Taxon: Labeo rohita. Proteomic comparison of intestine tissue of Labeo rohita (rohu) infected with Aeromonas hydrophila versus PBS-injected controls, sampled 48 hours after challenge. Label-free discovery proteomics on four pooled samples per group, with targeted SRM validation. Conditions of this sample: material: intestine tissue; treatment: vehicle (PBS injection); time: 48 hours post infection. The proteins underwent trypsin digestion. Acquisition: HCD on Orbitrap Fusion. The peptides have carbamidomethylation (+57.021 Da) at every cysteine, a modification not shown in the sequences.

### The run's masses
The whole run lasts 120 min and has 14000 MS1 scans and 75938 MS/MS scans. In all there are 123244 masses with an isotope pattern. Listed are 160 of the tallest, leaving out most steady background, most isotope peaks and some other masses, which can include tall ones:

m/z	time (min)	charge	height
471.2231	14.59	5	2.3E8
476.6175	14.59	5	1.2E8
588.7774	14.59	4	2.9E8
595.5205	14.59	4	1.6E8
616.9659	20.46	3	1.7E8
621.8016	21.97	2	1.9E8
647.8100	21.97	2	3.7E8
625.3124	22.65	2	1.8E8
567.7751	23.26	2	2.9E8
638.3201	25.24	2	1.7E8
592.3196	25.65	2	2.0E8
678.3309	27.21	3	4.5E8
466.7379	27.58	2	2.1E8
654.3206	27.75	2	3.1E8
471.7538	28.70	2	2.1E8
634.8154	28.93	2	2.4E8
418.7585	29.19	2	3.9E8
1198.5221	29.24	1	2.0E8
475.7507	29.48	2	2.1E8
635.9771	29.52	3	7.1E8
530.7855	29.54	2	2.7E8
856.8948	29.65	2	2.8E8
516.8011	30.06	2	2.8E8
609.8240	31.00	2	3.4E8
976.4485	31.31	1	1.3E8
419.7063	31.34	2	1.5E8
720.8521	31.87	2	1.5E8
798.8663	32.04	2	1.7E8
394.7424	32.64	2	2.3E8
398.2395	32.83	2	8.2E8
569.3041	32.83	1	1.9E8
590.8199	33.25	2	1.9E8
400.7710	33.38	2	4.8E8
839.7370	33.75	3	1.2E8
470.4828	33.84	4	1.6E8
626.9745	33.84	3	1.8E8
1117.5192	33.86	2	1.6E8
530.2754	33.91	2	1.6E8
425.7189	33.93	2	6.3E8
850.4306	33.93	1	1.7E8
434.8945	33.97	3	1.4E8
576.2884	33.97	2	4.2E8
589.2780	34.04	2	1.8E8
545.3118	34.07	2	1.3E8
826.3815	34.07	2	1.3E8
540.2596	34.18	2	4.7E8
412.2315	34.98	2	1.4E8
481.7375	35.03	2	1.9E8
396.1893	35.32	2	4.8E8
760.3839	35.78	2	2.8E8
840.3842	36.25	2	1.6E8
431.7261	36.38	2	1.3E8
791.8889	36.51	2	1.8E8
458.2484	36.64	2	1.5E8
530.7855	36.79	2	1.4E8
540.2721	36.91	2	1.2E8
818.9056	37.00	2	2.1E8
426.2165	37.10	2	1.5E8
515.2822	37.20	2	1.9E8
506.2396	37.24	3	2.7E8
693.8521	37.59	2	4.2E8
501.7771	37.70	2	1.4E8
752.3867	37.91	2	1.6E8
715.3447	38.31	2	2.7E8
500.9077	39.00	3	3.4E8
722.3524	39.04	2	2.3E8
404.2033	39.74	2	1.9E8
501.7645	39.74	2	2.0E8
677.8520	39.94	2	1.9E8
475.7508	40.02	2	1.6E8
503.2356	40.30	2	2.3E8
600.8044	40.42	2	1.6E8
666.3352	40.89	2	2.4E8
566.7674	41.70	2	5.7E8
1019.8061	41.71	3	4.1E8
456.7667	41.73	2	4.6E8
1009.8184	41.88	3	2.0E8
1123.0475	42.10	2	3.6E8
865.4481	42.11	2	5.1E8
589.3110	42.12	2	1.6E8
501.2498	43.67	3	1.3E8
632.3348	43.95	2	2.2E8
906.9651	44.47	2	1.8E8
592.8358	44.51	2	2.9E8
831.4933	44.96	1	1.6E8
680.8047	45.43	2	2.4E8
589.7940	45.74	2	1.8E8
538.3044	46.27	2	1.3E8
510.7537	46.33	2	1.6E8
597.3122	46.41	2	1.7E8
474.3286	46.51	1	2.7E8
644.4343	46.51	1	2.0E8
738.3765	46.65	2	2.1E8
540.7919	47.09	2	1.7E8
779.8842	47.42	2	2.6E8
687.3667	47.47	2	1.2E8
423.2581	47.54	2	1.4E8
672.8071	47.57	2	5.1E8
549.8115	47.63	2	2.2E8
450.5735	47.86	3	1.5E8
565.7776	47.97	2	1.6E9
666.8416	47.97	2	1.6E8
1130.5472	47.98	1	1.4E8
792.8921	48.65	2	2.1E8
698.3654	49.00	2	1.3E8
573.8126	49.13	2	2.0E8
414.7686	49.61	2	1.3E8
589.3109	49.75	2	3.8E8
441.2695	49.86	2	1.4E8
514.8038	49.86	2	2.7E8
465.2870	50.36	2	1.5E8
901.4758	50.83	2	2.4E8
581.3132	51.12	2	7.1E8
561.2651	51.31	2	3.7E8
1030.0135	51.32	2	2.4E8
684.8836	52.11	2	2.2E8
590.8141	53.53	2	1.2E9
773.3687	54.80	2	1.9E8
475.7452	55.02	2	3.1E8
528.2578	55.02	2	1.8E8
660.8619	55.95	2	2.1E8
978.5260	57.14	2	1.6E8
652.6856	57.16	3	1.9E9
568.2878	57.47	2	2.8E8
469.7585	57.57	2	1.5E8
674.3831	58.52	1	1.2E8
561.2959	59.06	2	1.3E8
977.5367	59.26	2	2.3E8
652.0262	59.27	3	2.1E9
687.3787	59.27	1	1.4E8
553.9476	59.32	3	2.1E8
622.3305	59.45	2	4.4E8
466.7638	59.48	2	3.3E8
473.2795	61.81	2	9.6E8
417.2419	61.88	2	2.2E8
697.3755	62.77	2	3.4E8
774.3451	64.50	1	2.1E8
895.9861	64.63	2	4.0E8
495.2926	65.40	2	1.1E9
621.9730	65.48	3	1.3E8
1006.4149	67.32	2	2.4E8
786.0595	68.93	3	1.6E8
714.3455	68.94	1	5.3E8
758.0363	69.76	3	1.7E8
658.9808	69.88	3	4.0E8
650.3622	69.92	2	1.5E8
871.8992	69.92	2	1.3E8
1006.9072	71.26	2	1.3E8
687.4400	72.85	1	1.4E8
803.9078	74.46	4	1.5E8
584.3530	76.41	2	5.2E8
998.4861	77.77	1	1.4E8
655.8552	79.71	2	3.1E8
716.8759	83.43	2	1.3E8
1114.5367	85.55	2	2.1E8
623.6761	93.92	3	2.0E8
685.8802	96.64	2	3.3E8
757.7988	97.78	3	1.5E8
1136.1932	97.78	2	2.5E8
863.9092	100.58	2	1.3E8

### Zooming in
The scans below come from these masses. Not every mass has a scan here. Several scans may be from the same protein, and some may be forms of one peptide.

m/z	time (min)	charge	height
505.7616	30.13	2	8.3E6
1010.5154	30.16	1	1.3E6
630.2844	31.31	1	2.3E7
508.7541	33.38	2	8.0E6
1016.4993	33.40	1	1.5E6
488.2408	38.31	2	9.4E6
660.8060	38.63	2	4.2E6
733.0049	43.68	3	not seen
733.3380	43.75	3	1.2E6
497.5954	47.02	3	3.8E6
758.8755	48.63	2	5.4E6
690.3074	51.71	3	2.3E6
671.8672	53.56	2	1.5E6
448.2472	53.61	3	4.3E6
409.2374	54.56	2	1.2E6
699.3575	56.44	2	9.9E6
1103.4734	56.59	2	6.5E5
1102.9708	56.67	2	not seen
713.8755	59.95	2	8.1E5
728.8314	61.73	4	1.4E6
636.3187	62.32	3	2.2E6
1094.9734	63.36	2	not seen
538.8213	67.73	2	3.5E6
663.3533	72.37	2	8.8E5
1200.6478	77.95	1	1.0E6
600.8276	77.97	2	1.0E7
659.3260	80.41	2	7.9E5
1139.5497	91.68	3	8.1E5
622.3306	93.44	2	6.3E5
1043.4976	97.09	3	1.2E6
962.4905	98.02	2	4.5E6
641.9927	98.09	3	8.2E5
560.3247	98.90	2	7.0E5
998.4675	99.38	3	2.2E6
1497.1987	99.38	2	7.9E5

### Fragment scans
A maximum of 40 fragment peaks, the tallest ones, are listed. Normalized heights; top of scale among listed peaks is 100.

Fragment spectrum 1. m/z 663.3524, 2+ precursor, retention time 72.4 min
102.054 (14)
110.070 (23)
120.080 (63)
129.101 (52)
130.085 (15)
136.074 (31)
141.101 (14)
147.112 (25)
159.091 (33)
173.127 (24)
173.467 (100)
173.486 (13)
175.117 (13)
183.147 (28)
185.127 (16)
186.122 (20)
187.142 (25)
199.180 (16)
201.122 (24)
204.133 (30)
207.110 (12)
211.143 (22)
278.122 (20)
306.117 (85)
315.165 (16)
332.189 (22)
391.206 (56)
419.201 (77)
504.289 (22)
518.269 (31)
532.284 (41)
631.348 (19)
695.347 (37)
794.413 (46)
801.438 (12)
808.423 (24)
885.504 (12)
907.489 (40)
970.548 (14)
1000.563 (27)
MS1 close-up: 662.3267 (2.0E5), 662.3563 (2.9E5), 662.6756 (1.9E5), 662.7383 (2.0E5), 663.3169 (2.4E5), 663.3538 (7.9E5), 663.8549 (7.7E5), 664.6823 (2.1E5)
Interpretation: (-17.03)-QGHIIYIWQGK
Confidence: 99%
From: Gelsolin (H4Q32_019540, A0ABQ8LNI7)
Peaks accounted for: 147.11: y1, 204.13: y2, 332.19: y3, 518.27: y4, 631.35: y5, 794.41: y6, 907.49: y7, 306.12: b3, 419.20: b4, 532.28: b5, 695.35: b6, 808.42: b7, 129.10: y1-18, 130.09: y1-17, 186.12: y2-18, 315.17: y3-17, 278.12: a3, 391.21: a4, 504.29: a5, 110.07: immonium H, 136.07: immonium Y, 159.09: immonium W

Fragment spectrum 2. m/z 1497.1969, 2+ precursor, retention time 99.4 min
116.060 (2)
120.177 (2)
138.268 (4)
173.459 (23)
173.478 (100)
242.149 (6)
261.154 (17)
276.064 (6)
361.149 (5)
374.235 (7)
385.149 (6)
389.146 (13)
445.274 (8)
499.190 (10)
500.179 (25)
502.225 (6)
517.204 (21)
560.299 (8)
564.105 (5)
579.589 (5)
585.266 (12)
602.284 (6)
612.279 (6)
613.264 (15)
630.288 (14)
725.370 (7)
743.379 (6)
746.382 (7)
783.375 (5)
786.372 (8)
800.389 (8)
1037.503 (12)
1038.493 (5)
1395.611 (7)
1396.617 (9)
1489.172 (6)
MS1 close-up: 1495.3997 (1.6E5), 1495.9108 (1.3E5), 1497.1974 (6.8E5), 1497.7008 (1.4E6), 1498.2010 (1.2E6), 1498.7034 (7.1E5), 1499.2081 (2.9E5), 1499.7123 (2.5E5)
Interpretation: QLCDILGVSPSELGEGGEDGSFWDALGGK
Confidence: 90%
From: Gelsolin (H4Q32_019540, A0ABQ8LNI7)
Peaks accounted for: 261.15: y3, 374.24: y4, 445.27: y5, 560.30: y6, 746.38: y7, 1037.50: y10, 1395.61: y14, 242.15: b2, 517.20: b4, 630.29: b5, 743.38: b6, 800.39: b7, 385.15: b3-17, 499.19: b4-18, 500.18: b4-17, 612.28: b5-18, 613.26: b5-17, 725.37: b6-18, 783.38: b7-17, 276.06: int CD, 389.15: int LCD, 1396.62: y14 iso1

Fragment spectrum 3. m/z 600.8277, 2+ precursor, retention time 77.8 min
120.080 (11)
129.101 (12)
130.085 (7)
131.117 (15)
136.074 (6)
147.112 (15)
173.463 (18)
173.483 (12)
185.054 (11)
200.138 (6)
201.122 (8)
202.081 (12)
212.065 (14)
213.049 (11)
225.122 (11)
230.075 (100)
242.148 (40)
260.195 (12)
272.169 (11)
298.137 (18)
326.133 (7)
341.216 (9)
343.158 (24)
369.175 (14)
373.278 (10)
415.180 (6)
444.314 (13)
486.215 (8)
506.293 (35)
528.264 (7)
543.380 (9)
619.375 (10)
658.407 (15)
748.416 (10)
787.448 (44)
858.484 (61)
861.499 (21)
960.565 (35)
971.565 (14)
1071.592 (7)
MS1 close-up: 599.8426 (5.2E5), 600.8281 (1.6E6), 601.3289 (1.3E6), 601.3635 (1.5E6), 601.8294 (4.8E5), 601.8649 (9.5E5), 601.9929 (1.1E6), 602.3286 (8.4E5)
Interpretation: DNLAEDVALLK
Confidence: 99%
From: Peripherin (ROHU_029982, A0A498M1K6)
Peaks accounted for: 147.11: y1, 260.20: y2, 373.28: y3, 444.31: y4, 543.38: y5, 658.41: y6, 787.45: y7, 858.48: y8, 971.57: y9, 230.08: b2, 343.16: b3, 129.10: y1-18, 130.09: y1-17, 212.07: b2-18, 213.05: b2-17, 326.13: b3-17, 202.08: a2, 415.18: int AEDV
Likely co-fragmented peptide: LQVLELPYVK (2+, m/z 601.36): 242.15: b2, 341.22: b3, 506.29: y4, 619.38: y5, 748.42: y6, 861.50: y7, 960.57: y8

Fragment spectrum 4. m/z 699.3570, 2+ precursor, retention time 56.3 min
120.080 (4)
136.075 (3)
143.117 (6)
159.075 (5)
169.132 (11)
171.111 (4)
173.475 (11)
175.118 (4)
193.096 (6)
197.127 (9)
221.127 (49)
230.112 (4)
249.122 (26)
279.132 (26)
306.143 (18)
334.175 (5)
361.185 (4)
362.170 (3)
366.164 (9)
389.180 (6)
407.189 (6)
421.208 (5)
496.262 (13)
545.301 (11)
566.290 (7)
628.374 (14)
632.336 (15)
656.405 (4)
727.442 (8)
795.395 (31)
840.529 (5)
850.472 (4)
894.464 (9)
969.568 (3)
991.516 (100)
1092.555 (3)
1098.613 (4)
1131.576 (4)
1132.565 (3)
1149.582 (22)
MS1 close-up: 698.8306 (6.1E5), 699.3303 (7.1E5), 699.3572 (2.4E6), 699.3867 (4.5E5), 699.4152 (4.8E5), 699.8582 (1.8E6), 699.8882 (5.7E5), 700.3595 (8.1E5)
Interpretation: TFGTPVYSPVSSR
Confidence: 99%
From: Peripherin (ROHU_029982, A0A498M1K6)
Peaks accounted for: 175.12: y1, 545.30: y5, 632.34: y6, 795.40: y7, 894.46: y8, 991.52: y9, 496.26: y9^2+, 1092.56: y10, 1149.58: y11, 249.12: b2, 306.14: b3, 407.19: b4, 1131.58: y11-18, 1132.57: y11-17, 566.29: y11-18^2+, 389.18: b4-18, 221.13: a2, 159.08: int GT, 169.13: int PV-28, 197.13: int PV, 120.08: immonium F, 136.08: immonium Y

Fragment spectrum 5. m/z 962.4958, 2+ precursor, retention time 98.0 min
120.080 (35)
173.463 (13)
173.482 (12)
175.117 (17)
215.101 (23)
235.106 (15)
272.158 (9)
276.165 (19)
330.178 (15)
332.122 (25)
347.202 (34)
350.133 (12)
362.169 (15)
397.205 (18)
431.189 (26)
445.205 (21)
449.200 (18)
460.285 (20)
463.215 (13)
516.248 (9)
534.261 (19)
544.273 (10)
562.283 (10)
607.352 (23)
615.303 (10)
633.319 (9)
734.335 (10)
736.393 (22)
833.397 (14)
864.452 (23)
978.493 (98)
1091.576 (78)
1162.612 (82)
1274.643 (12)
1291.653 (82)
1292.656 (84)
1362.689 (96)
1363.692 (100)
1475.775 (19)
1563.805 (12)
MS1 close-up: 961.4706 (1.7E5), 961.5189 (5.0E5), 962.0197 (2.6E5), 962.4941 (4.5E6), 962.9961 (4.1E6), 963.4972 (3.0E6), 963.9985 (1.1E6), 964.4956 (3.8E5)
Interpretation: VDFSLAEAINQEFLATR
Confidence: 99%
From: Peripherin (ROHU_029982, A0A498M1K6)
Peaks accounted for: 175.12: y1, 276.17: y2, 347.20: y3, 460.29: y4, 607.35: y5, 736.39: y6, 864.45: y7, 978.49: y8, 1091.58: y9, 1162.61: y10, 1291.65: y11, 1362.69: y12, 1475.78: y13, 215.10: b2, 362.17: b3, 449.20: b4, 562.28: b5, 633.32: b6, 833.40: b8, 330.18: y3-17, 431.19: b4-18, 544.27: b5-18, 235.11: int FS, 272.16: int SLA, 332.12: int DFS-18, 350.13: int DFS, 463.22: int DFSL, 120.08: immonium F, 1292.66: y11 iso1, 1363.69: y12 iso1

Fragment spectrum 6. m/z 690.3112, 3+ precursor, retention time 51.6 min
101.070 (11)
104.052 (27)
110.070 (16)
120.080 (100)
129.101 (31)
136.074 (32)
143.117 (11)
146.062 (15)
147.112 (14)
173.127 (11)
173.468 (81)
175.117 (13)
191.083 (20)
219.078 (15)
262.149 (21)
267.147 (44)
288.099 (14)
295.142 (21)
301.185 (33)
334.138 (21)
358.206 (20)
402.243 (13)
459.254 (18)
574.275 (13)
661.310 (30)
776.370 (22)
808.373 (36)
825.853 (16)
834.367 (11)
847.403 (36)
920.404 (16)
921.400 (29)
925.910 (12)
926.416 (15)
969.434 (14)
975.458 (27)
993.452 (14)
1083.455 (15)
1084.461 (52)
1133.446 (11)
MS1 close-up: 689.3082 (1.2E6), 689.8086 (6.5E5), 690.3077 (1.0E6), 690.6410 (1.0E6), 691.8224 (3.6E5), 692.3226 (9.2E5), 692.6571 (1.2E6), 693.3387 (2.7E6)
Interpretation: MSSIGGHSGDFGQFSDTGPGK
Confidence: 90%
From: Peripherin (ROHU_029982, A0A498M1K6)
Peaks accounted for: 147.11: y1, 301.19: y3, 358.21: y4, 459.25: y5, 574.28: y6, 661.31: y7, 808.37: y8, 993.45: y10, 825.85: y17^2+, 925.91: y19^2+, 969.43: y20^2+, 219.08: b2, 129.10: y1-18, 288.10: b3-18, 191.08: a2, 101.07: immonium Q, 104.05: immonium M, 110.07: immonium H, 120.08: immonium F, 926.42: y19^2+ iso1

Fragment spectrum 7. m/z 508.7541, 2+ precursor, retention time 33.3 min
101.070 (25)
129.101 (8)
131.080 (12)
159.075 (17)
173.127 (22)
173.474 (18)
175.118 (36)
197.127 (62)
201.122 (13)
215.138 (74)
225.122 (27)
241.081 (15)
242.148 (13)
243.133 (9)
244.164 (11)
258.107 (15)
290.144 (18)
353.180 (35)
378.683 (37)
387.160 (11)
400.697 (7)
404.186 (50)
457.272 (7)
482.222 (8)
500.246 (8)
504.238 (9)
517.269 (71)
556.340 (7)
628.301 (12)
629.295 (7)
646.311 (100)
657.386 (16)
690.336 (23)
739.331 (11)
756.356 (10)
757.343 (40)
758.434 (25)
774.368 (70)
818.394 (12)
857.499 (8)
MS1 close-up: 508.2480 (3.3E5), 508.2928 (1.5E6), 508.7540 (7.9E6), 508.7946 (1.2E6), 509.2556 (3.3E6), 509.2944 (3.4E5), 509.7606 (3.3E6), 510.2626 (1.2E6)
Interpretation: ELQELNDR
Confidence: 99%
From: Peripherin (ROHU_029982, A0A498M1K6)
Peaks accounted for: 175.12: y1, 290.14: y2, 404.19: y3, 517.27: y4, 646.31: y5, 774.37: y6, 243.13: b2, 387.16: y3-17, 628.30: y5-18, 756.36: y6-18, 757.34: y6-17, 378.68: y6-18^2+, 225.12: b2-18, 353.18: b3-18, 482.22: b4-18, 215.14: a2, 242.15: int LQ, 258.11: int QE, 101.07: immonium Q

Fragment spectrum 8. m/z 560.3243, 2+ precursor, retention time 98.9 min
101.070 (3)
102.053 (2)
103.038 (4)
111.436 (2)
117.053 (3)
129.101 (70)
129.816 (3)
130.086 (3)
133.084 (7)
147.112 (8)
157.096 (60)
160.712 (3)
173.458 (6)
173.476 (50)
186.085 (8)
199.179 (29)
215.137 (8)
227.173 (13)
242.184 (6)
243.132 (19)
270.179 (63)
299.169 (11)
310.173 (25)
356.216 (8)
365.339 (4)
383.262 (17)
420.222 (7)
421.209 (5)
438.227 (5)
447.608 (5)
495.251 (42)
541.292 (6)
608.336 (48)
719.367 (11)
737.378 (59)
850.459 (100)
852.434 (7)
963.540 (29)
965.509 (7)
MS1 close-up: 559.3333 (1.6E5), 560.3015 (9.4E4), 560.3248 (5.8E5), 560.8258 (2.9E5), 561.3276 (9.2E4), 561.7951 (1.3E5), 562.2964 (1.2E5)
Interpretation: (+43.01)-LILELGQYK
Confidence: 90%
From: Peripherin (ROHU_029982, A0A498M1K6)
Peaks accounted for: 147.11: y1, 310.17: y2, 438.23: y3, 495.25: y4, 608.34: y5, 737.38: y6, 850.46: y7, 963.54: y8, 157.10: b1, 270.18: b2, 383.26: b3, 130.09: y1-17, 420.22: y3-18, 421.21: y3-17, 719.37: y6-18, 129.10: a1, 242.18: a2, 186.09: int GQ, 199.18: int IL-28, 215.14: int LE-28, 227.17: int IL, 243.13: int LE, 299.17: int LGQ, 356.22: int ILE, 101.07: immonium Q, 102.05: immonium E

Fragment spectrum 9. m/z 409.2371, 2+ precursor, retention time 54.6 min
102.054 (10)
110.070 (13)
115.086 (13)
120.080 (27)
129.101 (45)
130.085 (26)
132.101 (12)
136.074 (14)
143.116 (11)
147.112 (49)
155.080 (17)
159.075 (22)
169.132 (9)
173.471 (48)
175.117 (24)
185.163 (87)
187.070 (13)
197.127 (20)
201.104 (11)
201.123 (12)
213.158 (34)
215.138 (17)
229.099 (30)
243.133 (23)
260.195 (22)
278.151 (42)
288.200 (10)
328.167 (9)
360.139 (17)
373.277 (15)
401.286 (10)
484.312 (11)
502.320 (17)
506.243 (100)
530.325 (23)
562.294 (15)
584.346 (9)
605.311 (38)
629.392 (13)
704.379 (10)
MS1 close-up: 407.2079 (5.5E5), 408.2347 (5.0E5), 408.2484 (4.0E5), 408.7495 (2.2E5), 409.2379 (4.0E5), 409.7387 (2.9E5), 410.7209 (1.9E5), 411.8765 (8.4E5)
Interpretation: IVVPMMK
Confidence: 90%
From: Peripherin (ROHU_029982, A0A498M1K6)
Peaks accounted for: 147.11: y1, 278.15: y2, 506.24: y4, 605.31: y5, 704.38: y6, 213.16: b2, 129.10: y1-18, 130.09: y1-17, 185.16: a2, 169.13: int VP-28, 197.13: int VP, 201.10: int PM-28, 229.10: int PM, 328.17: int VPM, 360.14: int PMM

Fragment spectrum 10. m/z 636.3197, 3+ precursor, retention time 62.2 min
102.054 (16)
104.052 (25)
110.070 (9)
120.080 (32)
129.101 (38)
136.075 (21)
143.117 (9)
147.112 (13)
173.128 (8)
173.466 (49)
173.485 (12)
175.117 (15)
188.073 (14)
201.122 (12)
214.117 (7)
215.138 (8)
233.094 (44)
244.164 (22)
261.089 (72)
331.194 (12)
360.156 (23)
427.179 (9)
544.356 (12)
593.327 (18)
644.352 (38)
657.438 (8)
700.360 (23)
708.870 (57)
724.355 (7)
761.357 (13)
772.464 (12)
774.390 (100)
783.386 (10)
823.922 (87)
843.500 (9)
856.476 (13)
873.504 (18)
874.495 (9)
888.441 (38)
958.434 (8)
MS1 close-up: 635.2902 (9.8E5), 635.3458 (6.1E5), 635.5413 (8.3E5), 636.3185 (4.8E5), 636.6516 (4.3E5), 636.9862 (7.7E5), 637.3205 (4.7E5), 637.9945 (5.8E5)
Interpretation: MEVMETSSRPDLTAALR
Confidence: 90%
From: Peripherin (ROHU_029982, A0A498M1K6)
Peaks accounted for: 175.12: y1, 856.48: y8, 644.35: y12^2+, 708.87: y13^2+, 774.39: y14^2+, 823.92: y15^2+, 888.44: y16^2+, 261.09: b2, 360.16: b3, 700.36: y13-17^2+, 233.09: a2, 215.14: int LT, 102.05: immonium E, 104.05: immonium M

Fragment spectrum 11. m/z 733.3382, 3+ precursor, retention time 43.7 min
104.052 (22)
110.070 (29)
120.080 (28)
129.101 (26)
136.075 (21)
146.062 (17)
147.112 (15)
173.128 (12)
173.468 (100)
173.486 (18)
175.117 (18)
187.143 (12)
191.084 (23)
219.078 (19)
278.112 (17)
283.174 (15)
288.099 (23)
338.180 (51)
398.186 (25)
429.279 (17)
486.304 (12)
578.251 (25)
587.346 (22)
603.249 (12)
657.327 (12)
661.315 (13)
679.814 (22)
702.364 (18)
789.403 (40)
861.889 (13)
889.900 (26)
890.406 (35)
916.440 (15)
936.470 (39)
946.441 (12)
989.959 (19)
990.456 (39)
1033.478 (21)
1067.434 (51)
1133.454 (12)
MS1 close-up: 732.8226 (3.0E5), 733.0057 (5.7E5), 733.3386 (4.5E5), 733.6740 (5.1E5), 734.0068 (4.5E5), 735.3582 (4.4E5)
Interpretation: MSSIGGHSGDFGQFSDTGPGKK selected as M+1
Confidence: 99%
From: Peripherin (ROHU_029982, A0A498M1K6)
Peaks accounted for: 147.11: y1, 429.28: y4, 486.30: y5, 587.35: y6, 789.40: y8, 936.47: y9, 889.90: y18^2+, 946.44: y19^2+, 989.96: y20^2+, 1033.48: y21^2+, 219.08: b2, 1133.45: b12, 129.10: y1-18, 288.10: b3-18, 191.08: a2, 278.11: a3, 283.17: int PGK, 104.05: immonium M, 110.07: immonium H, 120.08: immonium F, 890.41: y18^2+ iso1, 990.46: y20^2+ iso1

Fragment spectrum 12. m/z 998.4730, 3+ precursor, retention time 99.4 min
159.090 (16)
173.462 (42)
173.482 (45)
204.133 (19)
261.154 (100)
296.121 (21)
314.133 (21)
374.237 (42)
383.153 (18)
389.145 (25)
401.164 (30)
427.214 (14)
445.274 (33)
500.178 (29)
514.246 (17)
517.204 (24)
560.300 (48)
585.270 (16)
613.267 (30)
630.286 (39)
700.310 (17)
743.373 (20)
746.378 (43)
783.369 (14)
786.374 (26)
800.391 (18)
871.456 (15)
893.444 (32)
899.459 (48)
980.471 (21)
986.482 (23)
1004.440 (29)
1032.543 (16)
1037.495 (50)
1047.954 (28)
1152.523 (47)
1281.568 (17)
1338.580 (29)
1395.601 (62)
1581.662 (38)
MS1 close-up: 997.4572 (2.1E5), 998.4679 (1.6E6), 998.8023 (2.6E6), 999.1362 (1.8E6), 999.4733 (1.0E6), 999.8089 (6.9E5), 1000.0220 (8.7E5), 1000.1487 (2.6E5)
Same neutral mass as scan 2, in a different charge state and at about the same time. The peaks in common include scan 2's b7, y3, y4, y5, y6, y7, y10 and y14.
Interpretation: QLCDILGVSPSELGEGGEDGSFWDALGGK
Confidence: 90%
From: Gelsolin (H4Q32_019540, A0ABQ8LNI7)
Peaks accounted for: 204.13: y2, 261.15: y3, 374.24: y4, 445.27: y5, 560.30: y6, 746.38: y7, 893.44: y8, 980.47: y9, 1037.50: y10, 1152.52: y11, 1281.57: y12, 1338.58: y13, 1395.60: y14, 1581.66: y16, 1004.44: y20^2+, 1047.95: y21^2+, 517.20: b4, 630.29: b5, 743.37: b6, 800.39: b7, 899.46: b8, 986.48: b9, 500.18: b4-17, 613.27: b5-17, 783.37: b7-17, 296.12: int PSE-18, 314.13: int PSE, 389.15: int LCD, 401.16: int SPSE, 427.21: int PSEL, 159.09: immonium W

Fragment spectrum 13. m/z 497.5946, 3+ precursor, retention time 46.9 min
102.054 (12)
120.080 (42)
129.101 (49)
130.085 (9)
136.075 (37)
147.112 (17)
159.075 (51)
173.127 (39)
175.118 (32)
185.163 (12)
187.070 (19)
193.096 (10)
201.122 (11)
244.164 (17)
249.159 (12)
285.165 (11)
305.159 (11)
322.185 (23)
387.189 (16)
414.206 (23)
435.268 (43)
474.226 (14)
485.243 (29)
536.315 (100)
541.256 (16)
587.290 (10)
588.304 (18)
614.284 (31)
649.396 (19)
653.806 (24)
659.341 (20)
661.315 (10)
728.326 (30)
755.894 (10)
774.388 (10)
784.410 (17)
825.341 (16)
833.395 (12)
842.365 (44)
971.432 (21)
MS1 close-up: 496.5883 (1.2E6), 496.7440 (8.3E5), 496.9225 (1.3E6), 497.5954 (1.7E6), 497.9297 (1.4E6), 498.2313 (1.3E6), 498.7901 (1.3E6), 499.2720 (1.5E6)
Interpretation: RQEAENNLTLFR
Confidence: 99%
From: Peripherin (ROHU_029982, A0A498M1K6)
Peaks accounted for: 175.12: y1, 322.19: y2, 435.27: y3, 536.32: y4, 649.40: y5, 285.17: b2, 414.21: b3, 485.24: b4, 614.28: b5, 728.33: b6, 842.37: b7, 305.16: y2-17, 825.34: b7-17, 102.05: immonium E, 120.08: immonium F

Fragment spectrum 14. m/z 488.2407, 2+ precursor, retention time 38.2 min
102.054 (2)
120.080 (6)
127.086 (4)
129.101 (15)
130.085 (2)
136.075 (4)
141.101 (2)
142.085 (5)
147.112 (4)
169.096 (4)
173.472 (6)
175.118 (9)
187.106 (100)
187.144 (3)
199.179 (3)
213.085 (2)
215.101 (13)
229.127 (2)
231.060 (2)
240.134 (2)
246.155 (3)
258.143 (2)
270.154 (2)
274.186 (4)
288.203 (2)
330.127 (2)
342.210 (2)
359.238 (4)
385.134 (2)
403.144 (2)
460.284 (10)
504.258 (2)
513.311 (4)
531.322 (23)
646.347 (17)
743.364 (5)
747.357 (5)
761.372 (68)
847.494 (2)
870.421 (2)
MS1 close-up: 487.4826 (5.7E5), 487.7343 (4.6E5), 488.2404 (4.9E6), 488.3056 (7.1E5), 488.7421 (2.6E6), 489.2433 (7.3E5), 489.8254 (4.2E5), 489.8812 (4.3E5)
Interpretation: DVDDATLAR
Confidence: 99%
From: Peripherin (ROHU_029982, A0A498M1K6)
Peaks accounted for: 175.12: y1, 246.16: y2, 359.24: y3, 460.28: y4, 531.32: y5, 646.35: y6, 761.37: y7, 215.10: b2, 330.13: b3, 229.13: y2-17, 342.21: y3-17, 513.31: y5-18, 743.36: y7-18, 187.11: a2, 231.06: int DD, 403.14: int DDAT

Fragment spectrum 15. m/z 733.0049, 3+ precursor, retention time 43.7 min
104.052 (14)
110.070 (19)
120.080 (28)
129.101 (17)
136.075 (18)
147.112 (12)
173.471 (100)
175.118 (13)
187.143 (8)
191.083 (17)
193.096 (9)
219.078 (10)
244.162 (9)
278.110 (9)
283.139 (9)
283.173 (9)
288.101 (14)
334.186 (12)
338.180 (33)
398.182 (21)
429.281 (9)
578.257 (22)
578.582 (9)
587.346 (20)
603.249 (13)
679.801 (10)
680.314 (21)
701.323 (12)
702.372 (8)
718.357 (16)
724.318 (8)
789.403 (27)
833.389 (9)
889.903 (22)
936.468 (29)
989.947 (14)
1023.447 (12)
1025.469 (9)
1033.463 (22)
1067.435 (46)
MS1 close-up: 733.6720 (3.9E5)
Against scan 6, this peptide measures about 128.08 Da heavier. Shared peaks include that scan's b2 and y1. Shifted by that mass, divided by the ion's charge: scan 6's y5 to 587.35 (y6 here), y6 to 702.37 (y7 here), y7 to 789.40 (y8 here), y8 to 936.47 (y9 here), y17^2+ to 889.90 (y18^2+ here).
Interpretation: MSSIGGHSGDFGQFSDTGPGKK
Confidence: 90%
From: Peripherin (ROHU_029982, A0A498M1K6)
Peaks accounted for: 147.11: y1, 429.28: y4, 587.35: y6, 702.37: y7, 789.40: y8, 936.47: y9, 889.90: y18^2+, 989.95: y20^2+, 1033.46: y21^2+, 219.08: b2, 129.10: y1-18, 288.10: b3-18, 191.08: a2, 278.11: a3, 283.17: int PGK, 104.05: immonium M, 110.07: immonium H, 120.08: immonium F

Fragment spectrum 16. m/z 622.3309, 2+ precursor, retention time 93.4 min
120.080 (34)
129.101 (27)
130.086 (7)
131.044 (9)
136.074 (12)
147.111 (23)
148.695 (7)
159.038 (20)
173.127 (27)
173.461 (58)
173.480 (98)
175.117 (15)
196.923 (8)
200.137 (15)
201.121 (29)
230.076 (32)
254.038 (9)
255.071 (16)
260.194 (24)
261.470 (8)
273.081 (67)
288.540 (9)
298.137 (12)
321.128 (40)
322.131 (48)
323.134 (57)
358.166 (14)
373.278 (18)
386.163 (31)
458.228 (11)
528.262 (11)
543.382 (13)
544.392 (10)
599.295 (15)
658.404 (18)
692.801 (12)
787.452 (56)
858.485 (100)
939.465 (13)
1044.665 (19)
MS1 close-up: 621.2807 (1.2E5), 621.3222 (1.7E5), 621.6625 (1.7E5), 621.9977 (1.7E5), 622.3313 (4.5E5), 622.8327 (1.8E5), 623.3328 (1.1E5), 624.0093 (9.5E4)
Relative to scan 3, the neutral mass is about 43.01 Da heavier. Shared peaks include scan 3's y1, y2, y3, y5, y6, y7 and y8. Shifted by that mass: that scan's b2 to 273.08, b3 to 386.16.
Interpretation: (+43.01)-DNLAEDVALLK
Confidence: 85%
From: Peripherin (ROHU_029982, A0A498M1K6)
Peaks accounted for: 147.11: y1, 260.19: y2, 373.28: y3, 543.38: y5, 658.40: y6, 787.45: y7, 858.49: y8, 159.04: b1, 273.08: b2, 386.16: b3, 129.10: y1-18, 130.09: y1-17, 255.07: b2-18, 131.04: a1, 358.17: a3

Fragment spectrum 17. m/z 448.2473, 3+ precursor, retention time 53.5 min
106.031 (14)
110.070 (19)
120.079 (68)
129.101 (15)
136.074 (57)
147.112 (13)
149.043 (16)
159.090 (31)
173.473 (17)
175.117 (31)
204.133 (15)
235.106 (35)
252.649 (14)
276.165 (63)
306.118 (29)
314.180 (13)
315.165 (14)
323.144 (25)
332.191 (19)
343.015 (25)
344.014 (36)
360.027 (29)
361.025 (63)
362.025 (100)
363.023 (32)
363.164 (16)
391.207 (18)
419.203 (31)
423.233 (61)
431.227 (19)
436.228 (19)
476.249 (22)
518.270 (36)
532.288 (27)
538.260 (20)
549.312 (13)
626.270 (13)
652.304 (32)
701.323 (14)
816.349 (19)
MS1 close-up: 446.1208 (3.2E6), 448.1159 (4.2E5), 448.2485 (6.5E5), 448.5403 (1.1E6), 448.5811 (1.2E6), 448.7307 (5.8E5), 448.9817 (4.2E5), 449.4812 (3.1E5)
Relative to scan 1, this peptide measures about 17.03 Da heavier. Recurring here: that scan's y1, y2, y3 and y4. Moved by the same mass: scan 1's b3 to 323.14, b4 to 436.23, b5 to 549.31.
Interpretation: QGHIIYIWQGK
Confidence: 99%
From: Gelsolin (H4Q32_019540, A0ABQ8LNI7)
Peaks accounted for: 147.11: y1, 204.13: y2, 332.19: y3, 518.27: y4, 323.14: b3, 436.23: b4, 549.31: b5, 129.10: y1-18, 314.18: y3-18, 315.17: y3-17, 306.12: b3-17, 419.20: b4-17, 532.29: b5-17, 110.07: immonium H, 136.07: immonium Y, 159.09: immonium W

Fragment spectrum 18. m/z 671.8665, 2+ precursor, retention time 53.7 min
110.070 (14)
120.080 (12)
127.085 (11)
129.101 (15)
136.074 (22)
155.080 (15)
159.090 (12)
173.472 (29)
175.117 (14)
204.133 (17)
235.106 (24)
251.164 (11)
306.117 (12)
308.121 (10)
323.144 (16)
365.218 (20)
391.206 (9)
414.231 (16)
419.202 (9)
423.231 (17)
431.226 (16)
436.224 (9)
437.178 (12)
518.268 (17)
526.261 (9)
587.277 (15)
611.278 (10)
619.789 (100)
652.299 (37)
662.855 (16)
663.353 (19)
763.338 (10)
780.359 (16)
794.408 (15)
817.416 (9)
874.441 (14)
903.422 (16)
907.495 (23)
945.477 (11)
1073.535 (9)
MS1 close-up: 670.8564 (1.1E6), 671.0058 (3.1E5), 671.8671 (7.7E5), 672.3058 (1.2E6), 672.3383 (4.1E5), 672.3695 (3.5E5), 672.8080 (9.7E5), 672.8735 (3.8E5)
The same neutral mass as scan 17, in a different charge state and at about the same time. Shared peaks include scan 17's b3, b4, y2 and y4.
Interpretation: QGHIIYIWQGK
Confidence: 99%
From: Gelsolin (H4Q32_019540, A0ABQ8LNI7)
Peaks accounted for: 204.13: y2, 518.27: y4, 794.41: y6, 907.50: y7, 323.14: b3, 436.22: b4, 129.10: y1-18, 306.12: b3-17, 419.20: b4-17, 662.86: precursor-18^2+, 663.35: precursor-17^2+, 110.07: immonium H, 136.07: immonium Y, 159.09: immonium W

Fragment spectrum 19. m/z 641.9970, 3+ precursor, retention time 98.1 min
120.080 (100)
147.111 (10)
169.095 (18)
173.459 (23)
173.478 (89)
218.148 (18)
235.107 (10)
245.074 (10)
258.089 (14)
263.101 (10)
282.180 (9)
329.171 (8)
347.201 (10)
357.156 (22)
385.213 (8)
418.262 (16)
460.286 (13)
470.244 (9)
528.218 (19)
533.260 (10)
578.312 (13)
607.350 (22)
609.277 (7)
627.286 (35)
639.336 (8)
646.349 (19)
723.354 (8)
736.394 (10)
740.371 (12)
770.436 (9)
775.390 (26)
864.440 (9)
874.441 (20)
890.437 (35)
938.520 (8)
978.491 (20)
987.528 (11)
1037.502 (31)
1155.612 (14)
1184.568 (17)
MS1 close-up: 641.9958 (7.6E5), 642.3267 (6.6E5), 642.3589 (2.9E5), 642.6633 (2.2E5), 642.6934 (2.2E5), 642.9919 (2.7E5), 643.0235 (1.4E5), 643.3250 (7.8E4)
Same neutral mass as scan 5, at another charge and at about the same time. Recurring here: that scan's y3, y4, y5, y6 and y8.
Interpretation: VDFSLAEAINQEFLATR
Confidence: 90%
From: Peripherin (ROHU_029982, A0A498M1K6)
Peaks accounted for: 347.20: y3, 460.29: y4, 607.35: y5, 736.39: y6, 978.49: y8, 120.08: immonium F
Likely co-fragmented peptide: QLSQSLLPAIVELAEDAK (3+, m/z 642.36): 147.11: y1, 218.15: y2, 770.44: b7, 874.44: y8, 938.52: b9, 987.53: y9, 1155.61: y11

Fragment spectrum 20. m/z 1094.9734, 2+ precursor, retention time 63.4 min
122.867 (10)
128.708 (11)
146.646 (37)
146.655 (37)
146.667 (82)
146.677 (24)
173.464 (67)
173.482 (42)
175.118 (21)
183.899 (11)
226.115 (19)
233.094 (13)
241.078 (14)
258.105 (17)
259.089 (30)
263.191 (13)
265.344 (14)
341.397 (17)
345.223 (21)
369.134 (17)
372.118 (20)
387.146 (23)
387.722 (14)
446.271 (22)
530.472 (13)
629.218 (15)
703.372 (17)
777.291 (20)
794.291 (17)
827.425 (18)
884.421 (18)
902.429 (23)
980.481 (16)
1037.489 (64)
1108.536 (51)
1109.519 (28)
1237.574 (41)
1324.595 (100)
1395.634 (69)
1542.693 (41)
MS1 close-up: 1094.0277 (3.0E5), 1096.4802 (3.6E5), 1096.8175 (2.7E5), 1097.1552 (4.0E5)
Interpretation: EMEEQFASEAGNYQETVAR
Confidence: 98%
From: Peripherin (ROHU_029982, A0A498M1K6)
Peaks accounted for: 175.12: y1, 345.22: y3, 446.27: y4, 703.37: y6, 980.48: y8, 1037.49: y9, 1108.54: y10, 1237.57: y11, 1324.60: y12, 1395.63: y13, 1542.69: y14, 794.29: b6, 372.12: b3-18, 629.22: b5-18, 777.29: b6-17, 233.09: a2, 241.08: int EE-18, 258.11: int EQ, 259.09: int EE, 387.15: int EEQ

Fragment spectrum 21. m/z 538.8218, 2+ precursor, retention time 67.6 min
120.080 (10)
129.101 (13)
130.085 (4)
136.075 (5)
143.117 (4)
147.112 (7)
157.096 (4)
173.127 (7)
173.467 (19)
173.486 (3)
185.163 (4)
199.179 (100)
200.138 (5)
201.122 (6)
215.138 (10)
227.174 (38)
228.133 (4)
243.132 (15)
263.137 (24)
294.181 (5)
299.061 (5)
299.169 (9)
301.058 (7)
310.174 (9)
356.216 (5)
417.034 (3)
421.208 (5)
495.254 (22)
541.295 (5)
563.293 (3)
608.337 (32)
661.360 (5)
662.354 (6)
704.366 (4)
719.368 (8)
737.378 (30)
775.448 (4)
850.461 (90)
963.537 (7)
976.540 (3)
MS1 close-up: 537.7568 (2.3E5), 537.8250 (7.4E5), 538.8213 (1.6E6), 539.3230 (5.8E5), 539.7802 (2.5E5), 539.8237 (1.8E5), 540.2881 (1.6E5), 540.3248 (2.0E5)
Compared with scan 8, the neutral mass is about 43.00 Da lighter. Shared peaks include that scan's y1, y2, y4, y5, y6, y7 and y8. Shifted by that mass: that scan's b2 to 227.17.
Interpretation: LILELGQYK
Confidence: 99%
From: Peripherin (ROHU_029982, A0A498M1K6)
Peaks accounted for: 147.11: y1, 310.17: y2, 495.25: y4, 608.34: y5, 737.38: y6, 850.46: y7, 963.54: y8, 227.17: b2, 129.10: y1-18, 130.09: y1-17, 421.21: y3-17, 719.37: y6-18, 199.18: a2, 215.14: int LE-28, 243.13: int LE, 299.17: int LGQ, 356.22: int ILE, 136.08: immonium Y

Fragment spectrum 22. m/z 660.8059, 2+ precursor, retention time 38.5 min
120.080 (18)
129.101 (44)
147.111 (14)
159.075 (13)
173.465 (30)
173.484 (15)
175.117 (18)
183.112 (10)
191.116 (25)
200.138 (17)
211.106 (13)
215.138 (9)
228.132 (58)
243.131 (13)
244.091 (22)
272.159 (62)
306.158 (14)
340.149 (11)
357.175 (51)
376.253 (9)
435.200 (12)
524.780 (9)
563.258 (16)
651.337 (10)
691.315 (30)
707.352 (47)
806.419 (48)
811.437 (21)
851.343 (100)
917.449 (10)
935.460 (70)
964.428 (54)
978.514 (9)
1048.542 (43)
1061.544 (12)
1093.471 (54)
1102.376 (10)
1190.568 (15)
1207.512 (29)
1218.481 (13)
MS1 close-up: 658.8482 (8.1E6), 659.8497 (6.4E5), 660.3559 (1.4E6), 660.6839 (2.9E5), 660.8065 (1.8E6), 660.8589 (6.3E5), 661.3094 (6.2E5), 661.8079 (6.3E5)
Interpretation: INELCQQEMR
Confidence: 99%
From: Peripherin (ROHU_029982, A0A498M1K6)
Peaks accounted for: 175.12: y1, 306.16: y2, 435.20: y3, 563.26: y4, 691.32: y5, 851.34: y6, 964.43: y7, 1093.47: y8, 1207.51: y9, 228.13: b2, 357.18: b3, 211.11: b2-17, 340.15: b3-17, 200.14: a2, 215.14: int EL-28, 243.13: int EL, 244.09: int NE

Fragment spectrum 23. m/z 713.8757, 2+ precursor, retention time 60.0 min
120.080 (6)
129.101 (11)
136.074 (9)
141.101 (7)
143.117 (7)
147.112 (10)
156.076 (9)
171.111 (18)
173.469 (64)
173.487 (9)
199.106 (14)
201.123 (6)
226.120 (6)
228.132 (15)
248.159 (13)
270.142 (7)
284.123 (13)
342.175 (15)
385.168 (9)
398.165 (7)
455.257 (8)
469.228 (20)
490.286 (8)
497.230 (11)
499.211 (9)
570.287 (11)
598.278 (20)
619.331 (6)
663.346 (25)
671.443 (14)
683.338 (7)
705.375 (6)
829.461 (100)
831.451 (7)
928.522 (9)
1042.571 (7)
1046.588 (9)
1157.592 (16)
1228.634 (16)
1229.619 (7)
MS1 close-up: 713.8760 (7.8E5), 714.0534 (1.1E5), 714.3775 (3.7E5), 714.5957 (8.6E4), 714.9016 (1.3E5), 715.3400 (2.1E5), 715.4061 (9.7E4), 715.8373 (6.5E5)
Interpretation: TPADNVPLEEITK
Confidence: 99%
From: Prostamide/prostaglandin F synthase (ROHU_006466, A0A498MNJ8)
Peaks accounted for: 147.11: y1, 248.16: y2, 490.29: y4, 619.33: y5, 829.46: y7, 928.52: y8, 1042.57: y9, 1157.59: y10, 1228.63: y11, 663.35: y12^2+, 199.11: b2, 270.14: b3, 385.17: b4, 499.21: b5, 598.28: b6, 129.10: y1-18, 171.11: a2, 570.29: a6, 284.12: int PAD, 398.17: int PADN, 469.23: int PLEE, 497.23: int PADNV

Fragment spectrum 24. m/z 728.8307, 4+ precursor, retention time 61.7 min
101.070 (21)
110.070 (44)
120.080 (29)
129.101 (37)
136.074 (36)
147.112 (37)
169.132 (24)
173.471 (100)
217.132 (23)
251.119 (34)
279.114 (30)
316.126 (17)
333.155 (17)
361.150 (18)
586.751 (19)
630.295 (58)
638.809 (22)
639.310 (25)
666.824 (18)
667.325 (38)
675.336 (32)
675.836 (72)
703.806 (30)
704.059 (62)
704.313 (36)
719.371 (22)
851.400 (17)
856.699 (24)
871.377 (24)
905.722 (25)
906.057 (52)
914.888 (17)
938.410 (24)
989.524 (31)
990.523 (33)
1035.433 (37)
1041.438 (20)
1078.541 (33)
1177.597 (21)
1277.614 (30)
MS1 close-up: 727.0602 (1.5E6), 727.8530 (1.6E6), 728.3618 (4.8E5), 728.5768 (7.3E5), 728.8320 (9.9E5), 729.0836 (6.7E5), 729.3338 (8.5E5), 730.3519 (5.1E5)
Interpretation: VPFDASTLHDSPAMAAQHGMIDDGNGEK selected as M+1
Confidence: 90%
From: Gelsolin (H4Q32_019540, A0ABQ8LNI7)
Peaks accounted for: 147.11: y1, 1035.43: y10, 586.75: y11^2+, 871.38: y17^2+, 914.89: y18^2+, 856.70: y25^3+, 905.72: y26^3+, 703.81: y27^4+, 129.10: y1-18, 169.13: a2, 101.07: immonium Q, 110.07: immonium H, 120.08: immonium F, 704.06: y27^4+ iso1, 704.31: y27^4+ iso2, 906.06: y26^3+ iso1

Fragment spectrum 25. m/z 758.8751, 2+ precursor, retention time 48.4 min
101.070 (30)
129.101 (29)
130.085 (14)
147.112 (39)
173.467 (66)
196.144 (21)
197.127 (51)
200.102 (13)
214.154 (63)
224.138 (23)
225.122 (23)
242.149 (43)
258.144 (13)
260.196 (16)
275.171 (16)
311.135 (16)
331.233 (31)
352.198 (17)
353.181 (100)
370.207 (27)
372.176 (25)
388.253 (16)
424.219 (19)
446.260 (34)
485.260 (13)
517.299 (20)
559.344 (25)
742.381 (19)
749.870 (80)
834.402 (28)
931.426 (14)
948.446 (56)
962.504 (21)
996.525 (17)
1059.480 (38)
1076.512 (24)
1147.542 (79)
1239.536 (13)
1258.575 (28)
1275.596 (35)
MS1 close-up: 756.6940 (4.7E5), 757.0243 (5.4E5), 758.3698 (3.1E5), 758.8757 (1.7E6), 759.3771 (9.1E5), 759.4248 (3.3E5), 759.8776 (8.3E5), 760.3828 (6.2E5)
Interpretation: QLQAQNCDIDALK
Confidence: 99%
From: Peripherin (ROHU_029982, A0A498M1K6)
Peaks accounted for: 147.11: y1, 260.20: y2, 331.23: y3, 446.26: y4, 559.34: y5, 834.40: y7, 948.45: y8, 1076.51: y9, 1147.54: y10, 1275.60: y11, 242.15: b2, 370.21: b3, 129.10: y1-18, 130.09: y1-17, 931.43: y8-17, 1059.48: y9-17, 1258.58: y11-17, 224.14: b2-18, 225.12: b2-17, 352.20: b3-18, 353.18: b3-17, 424.22: b4-17, 1239.54: b11-18, 101.07: a1, 214.15: a2, 749.87: precursor-18^2+, 200.10: int QA

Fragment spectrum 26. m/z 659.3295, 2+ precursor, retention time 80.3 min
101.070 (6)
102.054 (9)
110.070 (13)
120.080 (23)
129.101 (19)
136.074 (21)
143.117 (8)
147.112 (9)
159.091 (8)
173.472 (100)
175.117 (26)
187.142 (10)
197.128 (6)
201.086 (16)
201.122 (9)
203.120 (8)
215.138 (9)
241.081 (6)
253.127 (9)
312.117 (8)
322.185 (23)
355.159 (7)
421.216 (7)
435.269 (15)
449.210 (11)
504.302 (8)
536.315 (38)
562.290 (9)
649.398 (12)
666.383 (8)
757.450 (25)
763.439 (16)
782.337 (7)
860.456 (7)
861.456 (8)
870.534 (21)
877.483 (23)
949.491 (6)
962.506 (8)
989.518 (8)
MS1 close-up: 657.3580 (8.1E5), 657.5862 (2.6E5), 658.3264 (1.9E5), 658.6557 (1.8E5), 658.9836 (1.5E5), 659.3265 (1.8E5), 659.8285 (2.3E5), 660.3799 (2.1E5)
Against scan 13, the neutral mass is about 173.12 Da lighter. The peaks in common include that scan's y1, y2, y3, y4 and y5. Moved by the same mass: that scan's b3 to 241.08 (b2 here), b4 to 312.12 (b3 here).
Interpretation: (-17.03)-QEAENNLTLFR
Confidence: 90%
From: Peripherin (ROHU_029982, A0A498M1K6)
Peaks accounted for: 175.12: y1, 322.19: y2, 435.27: y3, 536.32: y4, 649.40: y5, 763.44: y6, 877.48: y7, 241.08: b2, 312.12: b3, 860.46: y7-17, 101.07: immonium Q, 102.05: immonium E, 120.08: immonium F

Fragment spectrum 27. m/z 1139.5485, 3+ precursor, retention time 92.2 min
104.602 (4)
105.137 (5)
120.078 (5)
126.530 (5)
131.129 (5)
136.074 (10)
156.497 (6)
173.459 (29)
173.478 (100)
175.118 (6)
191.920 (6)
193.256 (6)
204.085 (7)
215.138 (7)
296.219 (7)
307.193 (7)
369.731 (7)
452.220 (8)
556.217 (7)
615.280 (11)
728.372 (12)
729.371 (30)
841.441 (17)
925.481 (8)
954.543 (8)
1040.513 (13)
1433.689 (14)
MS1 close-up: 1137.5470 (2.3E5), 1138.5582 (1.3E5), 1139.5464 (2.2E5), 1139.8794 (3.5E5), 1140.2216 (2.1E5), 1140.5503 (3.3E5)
Interpretation: IEGSDKVPVDPSTYGQFYGGDSYIILYNYR
Confidence: 90%
From: Gelsolin (H4Q32_019540, A0ABQ8LNI7)
Peaks accounted for: 175.12: y1, 452.22: y3, 615.28: y4, 728.37: y5, 841.44: y6, 954.54: y7, 1433.69: y12, 729.37: b7, 925.48: b9, 1040.51: b10, 215.14: a2, 120.08: immonium F, 136.07: immonium Y

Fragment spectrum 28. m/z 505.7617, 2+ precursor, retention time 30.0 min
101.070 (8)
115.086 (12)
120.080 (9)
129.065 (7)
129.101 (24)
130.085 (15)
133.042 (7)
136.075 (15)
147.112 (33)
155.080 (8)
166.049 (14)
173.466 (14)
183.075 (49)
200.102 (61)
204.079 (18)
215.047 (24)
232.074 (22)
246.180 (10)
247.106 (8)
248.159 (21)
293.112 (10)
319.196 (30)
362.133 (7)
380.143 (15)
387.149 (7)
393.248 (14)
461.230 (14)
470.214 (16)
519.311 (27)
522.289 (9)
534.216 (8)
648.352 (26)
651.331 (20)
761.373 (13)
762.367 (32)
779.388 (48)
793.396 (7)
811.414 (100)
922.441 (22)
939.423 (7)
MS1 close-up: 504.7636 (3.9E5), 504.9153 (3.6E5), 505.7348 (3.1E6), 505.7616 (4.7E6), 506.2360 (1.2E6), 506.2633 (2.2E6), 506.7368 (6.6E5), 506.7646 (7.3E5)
Interpretation: AQYESIATK
Confidence: 99%
From: Peripherin (ROHU_029982, A0A498M1K6)
Peaks accounted for: 147.11: y1, 248.16: y2, 319.20: y3, 519.31: y5, 648.35: y6, 811.41: y7, 200.10: b2, 129.10: y1-18, 130.09: y1-17, 922.44: y8-17, 461.23: y8-18^2+, 183.08: b2-17, 293.11: int YE, 362.13: int YES-18, 380.14: int YES, 101.07: immonium Q, 136.08: immonium Y
Likely co-fragmented peptide: ACQEEFVK (2+, m/z 505.73): 232.07: b2, 246.18: y2, 393.25: y3, 522.29: y4, 651.33: y5, 779.39: y6, 939.42: y7

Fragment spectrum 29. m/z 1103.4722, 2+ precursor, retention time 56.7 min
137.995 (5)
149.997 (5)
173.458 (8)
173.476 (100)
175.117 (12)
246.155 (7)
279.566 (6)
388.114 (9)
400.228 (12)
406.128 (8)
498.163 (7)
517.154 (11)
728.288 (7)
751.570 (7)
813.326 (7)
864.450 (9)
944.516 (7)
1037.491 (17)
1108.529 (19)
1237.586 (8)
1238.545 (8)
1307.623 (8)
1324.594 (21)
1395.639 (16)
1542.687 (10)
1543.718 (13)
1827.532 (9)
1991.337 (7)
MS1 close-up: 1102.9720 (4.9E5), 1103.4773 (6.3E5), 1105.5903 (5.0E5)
Interpretation: EM(+15.99)EEQFASEAGNYQETVAR selected as M+1
Confidence: 85%
From: Peripherin (ROHU_029982, A0A498M1K6)
Peaks accounted for: 175.12: y1, 246.16: y2, 1037.49: y9, 1108.53: y10, 1237.59: y11, 1324.59: y12, 1395.64: y13, 1542.69: y14, 406.13: b3, 388.11: b3-18, 517.15: b4-18

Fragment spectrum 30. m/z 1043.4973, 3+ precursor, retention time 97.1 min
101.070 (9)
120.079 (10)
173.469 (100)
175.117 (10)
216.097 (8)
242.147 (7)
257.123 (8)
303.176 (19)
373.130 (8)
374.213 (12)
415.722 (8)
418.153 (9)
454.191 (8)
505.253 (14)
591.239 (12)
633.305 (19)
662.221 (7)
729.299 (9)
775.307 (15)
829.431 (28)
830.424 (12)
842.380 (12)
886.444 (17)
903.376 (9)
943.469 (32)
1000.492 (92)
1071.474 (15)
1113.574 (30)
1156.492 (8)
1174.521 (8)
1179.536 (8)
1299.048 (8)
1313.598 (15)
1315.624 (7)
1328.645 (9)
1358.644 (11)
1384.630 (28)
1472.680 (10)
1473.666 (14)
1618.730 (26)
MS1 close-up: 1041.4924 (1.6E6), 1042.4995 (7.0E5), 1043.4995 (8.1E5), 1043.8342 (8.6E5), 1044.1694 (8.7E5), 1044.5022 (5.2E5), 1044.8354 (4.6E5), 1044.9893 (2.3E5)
Interpretation: DSSQDEIGASAILGAQLDDELGGGPVQMAGAR
Confidence: 99%
From: Gelsolin (H4Q32_019540, A0ABQ8LNI7)
Peaks accounted for: 175.12: y1, 303.18: y3, 374.21: y4, 505.25: y5, 633.31: y6, 829.43: y8, 886.44: y9, 943.47: y10, 1000.49: y11, 1113.57: y12, 1472.68: y15, 418.15: b4, 662.22: b6, 775.31: b7, 903.38: b9, 1174.52: b12, 1156.49: b12-18, 216.10: int SQ, 242.15: int QL, 257.12: int GAQ, 373.13: int QDE, 101.07: immonium Q
Likely co-fragmented peptide: AAFDDAIAELDTLSEESYK (2+, m/z 1044.49): 591.24: b6, 1071.47: y9, 1313.60: y11, 1384.63: y12

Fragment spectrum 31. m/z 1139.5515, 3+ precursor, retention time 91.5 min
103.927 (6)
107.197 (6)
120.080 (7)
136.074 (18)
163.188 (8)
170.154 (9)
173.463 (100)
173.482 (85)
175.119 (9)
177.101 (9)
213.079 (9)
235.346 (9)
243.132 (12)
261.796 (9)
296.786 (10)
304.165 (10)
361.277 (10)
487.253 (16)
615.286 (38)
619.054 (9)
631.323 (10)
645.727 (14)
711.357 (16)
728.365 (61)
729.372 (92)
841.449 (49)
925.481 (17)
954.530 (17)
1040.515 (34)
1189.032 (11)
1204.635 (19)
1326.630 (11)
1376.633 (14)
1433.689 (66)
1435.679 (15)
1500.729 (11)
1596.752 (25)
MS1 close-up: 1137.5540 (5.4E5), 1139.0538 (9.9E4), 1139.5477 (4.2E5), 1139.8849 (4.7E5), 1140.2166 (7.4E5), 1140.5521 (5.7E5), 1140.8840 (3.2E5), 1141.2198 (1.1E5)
The same precursor as scan 27. The peaks in common include that scan's b9, b10, y1, y4, y5, y6, y7 and y12.
Interpretation: IEGSDKVPVDPSTYGQFYGGDSYIILYNYR
Confidence: 90%
From: Gelsolin (H4Q32_019540, A0ABQ8LNI7)
Peaks accounted for: 175.12: y1, 615.29: y4, 728.37: y5, 841.45: y6, 954.53: y7, 1204.64: y9, 1433.69: y12, 1596.75: y13, 243.13: b2, 729.37: b7, 925.48: b9, 1040.52: b10, 711.36: b7-18, 120.08: immonium F, 136.07: immonium Y

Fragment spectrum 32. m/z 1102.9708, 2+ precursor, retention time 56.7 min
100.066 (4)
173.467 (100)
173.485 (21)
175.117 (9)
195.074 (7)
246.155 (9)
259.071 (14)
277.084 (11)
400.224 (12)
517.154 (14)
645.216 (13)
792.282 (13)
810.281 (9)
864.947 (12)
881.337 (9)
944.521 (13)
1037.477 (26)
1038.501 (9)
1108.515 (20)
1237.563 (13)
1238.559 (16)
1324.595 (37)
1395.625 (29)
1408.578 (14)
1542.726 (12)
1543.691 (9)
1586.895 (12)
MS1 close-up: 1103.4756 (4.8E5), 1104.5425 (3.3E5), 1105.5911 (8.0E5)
Compared with scan 20, this peptide measures about 15.99 Da heavier. Recurring here: scan 20's y1, y9, y10, y11, y12, y13 and y14. Shifted by that mass: scan 20's b6 to 810.28.
Interpretation: EM(+15.99)EEQFASEAGNYQETVAR
Confidence: 90%
From: Peripherin (ROHU_029982, A0A498M1K6)
Peaks accounted for: 175.12: y1, 246.16: y2, 1037.48: y9, 1108.52: y10, 1237.56: y11, 1324.60: y12, 1395.63: y13, 1542.73: y14, 277.08: b2, 810.28: b6, 881.34: b7, 259.07: b2-18, 517.15: b4-18, 645.22: b5-18, 792.28: b6-18, 1238.56: y11 iso1

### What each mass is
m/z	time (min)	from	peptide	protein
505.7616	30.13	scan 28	AQYESIATK	Peripherin (A0A498M1K6)
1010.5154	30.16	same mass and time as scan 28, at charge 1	AQYESIATK	Peripherin (A0A498M1K6)
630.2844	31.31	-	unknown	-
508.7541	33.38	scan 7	ELQELNDR	Peripherin (A0A498M1K6)
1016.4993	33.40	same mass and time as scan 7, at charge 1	ELQELNDR	Peripherin (A0A498M1K6)
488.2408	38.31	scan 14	DVDDATLAR	Peripherin (A0A498M1K6)
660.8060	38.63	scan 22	INELCQQEMR	Peripherin (A0A498M1K6)
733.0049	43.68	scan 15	MSSIGGHSGDFGQFSDTGPGKK	Peripherin (A0A498M1K6)
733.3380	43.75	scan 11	MSSIGGHSGDFGQFSDTGPGKK selected as M+1	Peripherin (A0A498M1K6)
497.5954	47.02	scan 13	RQEAENNLTLFR	Peripherin (A0A498M1K6)
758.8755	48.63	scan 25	QLQAQNCDIDALK	Peripherin (A0A498M1K6)
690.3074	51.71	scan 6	MSSIGGHSGDFGQFSDTGPGK	Peripherin (A0A498M1K6)
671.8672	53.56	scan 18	QGHIIYIWQGK	Gelsolin (A0ABQ8LNI7)
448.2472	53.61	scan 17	QGHIIYIWQGK	Gelsolin (A0ABQ8LNI7)
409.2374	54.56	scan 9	IVVPMMK	Peripherin (A0A498M1K6)
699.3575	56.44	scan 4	TFGTPVYSPVSSR	Peripherin (A0A498M1K6)
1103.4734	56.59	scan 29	EM(+15.99)EEQFASEAGNYQETVAR selected as M+1	Peripherin (A0A498M1K6)
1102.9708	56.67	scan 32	EM(+15.99)EEQFASEAGNYQETVAR	Peripherin (A0A498M1K6)
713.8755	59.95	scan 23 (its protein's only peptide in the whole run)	TPADNVPLEEITK	Prostamide/prostaglandin F synthase (A0A498MNJ8) (rests on one peptide)
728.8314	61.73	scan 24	VPFDASTLHDSPAMAAQHGMIDDGNGEK selected as M+1	Gelsolin (A0ABQ8LNI7)
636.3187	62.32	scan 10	MEVMETSSRPDLTAALR	Peripherin (A0A498M1K6)
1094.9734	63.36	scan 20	EMEEQFASEAGNYQETVAR	Peripherin (A0A498M1K6)
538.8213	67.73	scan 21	LILELGQYK	Peripherin (A0A498M1K6)
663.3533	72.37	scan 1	(-17.03)-QGHIIYIWQGK	Gelsolin (A0ABQ8LNI7)
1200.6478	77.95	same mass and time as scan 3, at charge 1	DNLAEDVALLK	Peripherin (A0A498M1K6)
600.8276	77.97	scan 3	DNLAEDVALLK	Peripherin (A0A498M1K6)
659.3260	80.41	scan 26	(-17.03)-QEAENNLTLFR	Peripherin (A0A498M1K6)
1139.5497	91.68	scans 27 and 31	IEGSDKVPVDPSTYGQFYGGDSYIILYNYR	Gelsolin (A0ABQ8LNI7)
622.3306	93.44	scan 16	(+43.01)-DNLAEDVALLK	Peripherin (A0A498M1K6)
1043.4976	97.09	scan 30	DSSQDEIGASAILGAQLDDELGGGPVQMAGAR	Gelsolin (A0ABQ8LNI7)
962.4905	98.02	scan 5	VDFSLAEAINQEFLATR	Peripherin (A0A498M1K6)
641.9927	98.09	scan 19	VDFSLAEAINQEFLATR	Peripherin (A0A498M1K6)
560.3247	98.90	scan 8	(+43.01)-LILELGQYK	Peripherin (A0A498M1K6)
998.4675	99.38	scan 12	QLCDILGVSPSELGEGGEDGSFWDALGGK	Gelsolin (A0ABQ8LNI7)
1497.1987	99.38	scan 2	QLCDILGVSPSELGEGGEDGSFWDALGGK	Gelsolin (A0ABQ8LNI7)

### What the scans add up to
- Scans 1, 2, 12, 17, 18, 24, 27, 30 and 31: 5 peptides of Gelsolin (H4Q32_019540, A0ABQ8LNI7). These scans cover residues 381-408, 413-442, 447-489 and 590-618 of its 751 residues.
- Scans 3, 4, 5, 6, 7, 8, 9, 10, 11, 13, 14, 15, 16, 19, 20, 21, 22, 25, 26, 28, 29 and 32: 16 peptides of Peripherin (ROHU_029982, A0A498M1K6). These scans cover residues 13-25, 58-74, 80-87, 105-113, 123-132, 153-163, 173-184, 186-194, 233-249, 253-261, 301-313, 325-343 and 390-418 of its 456 residues.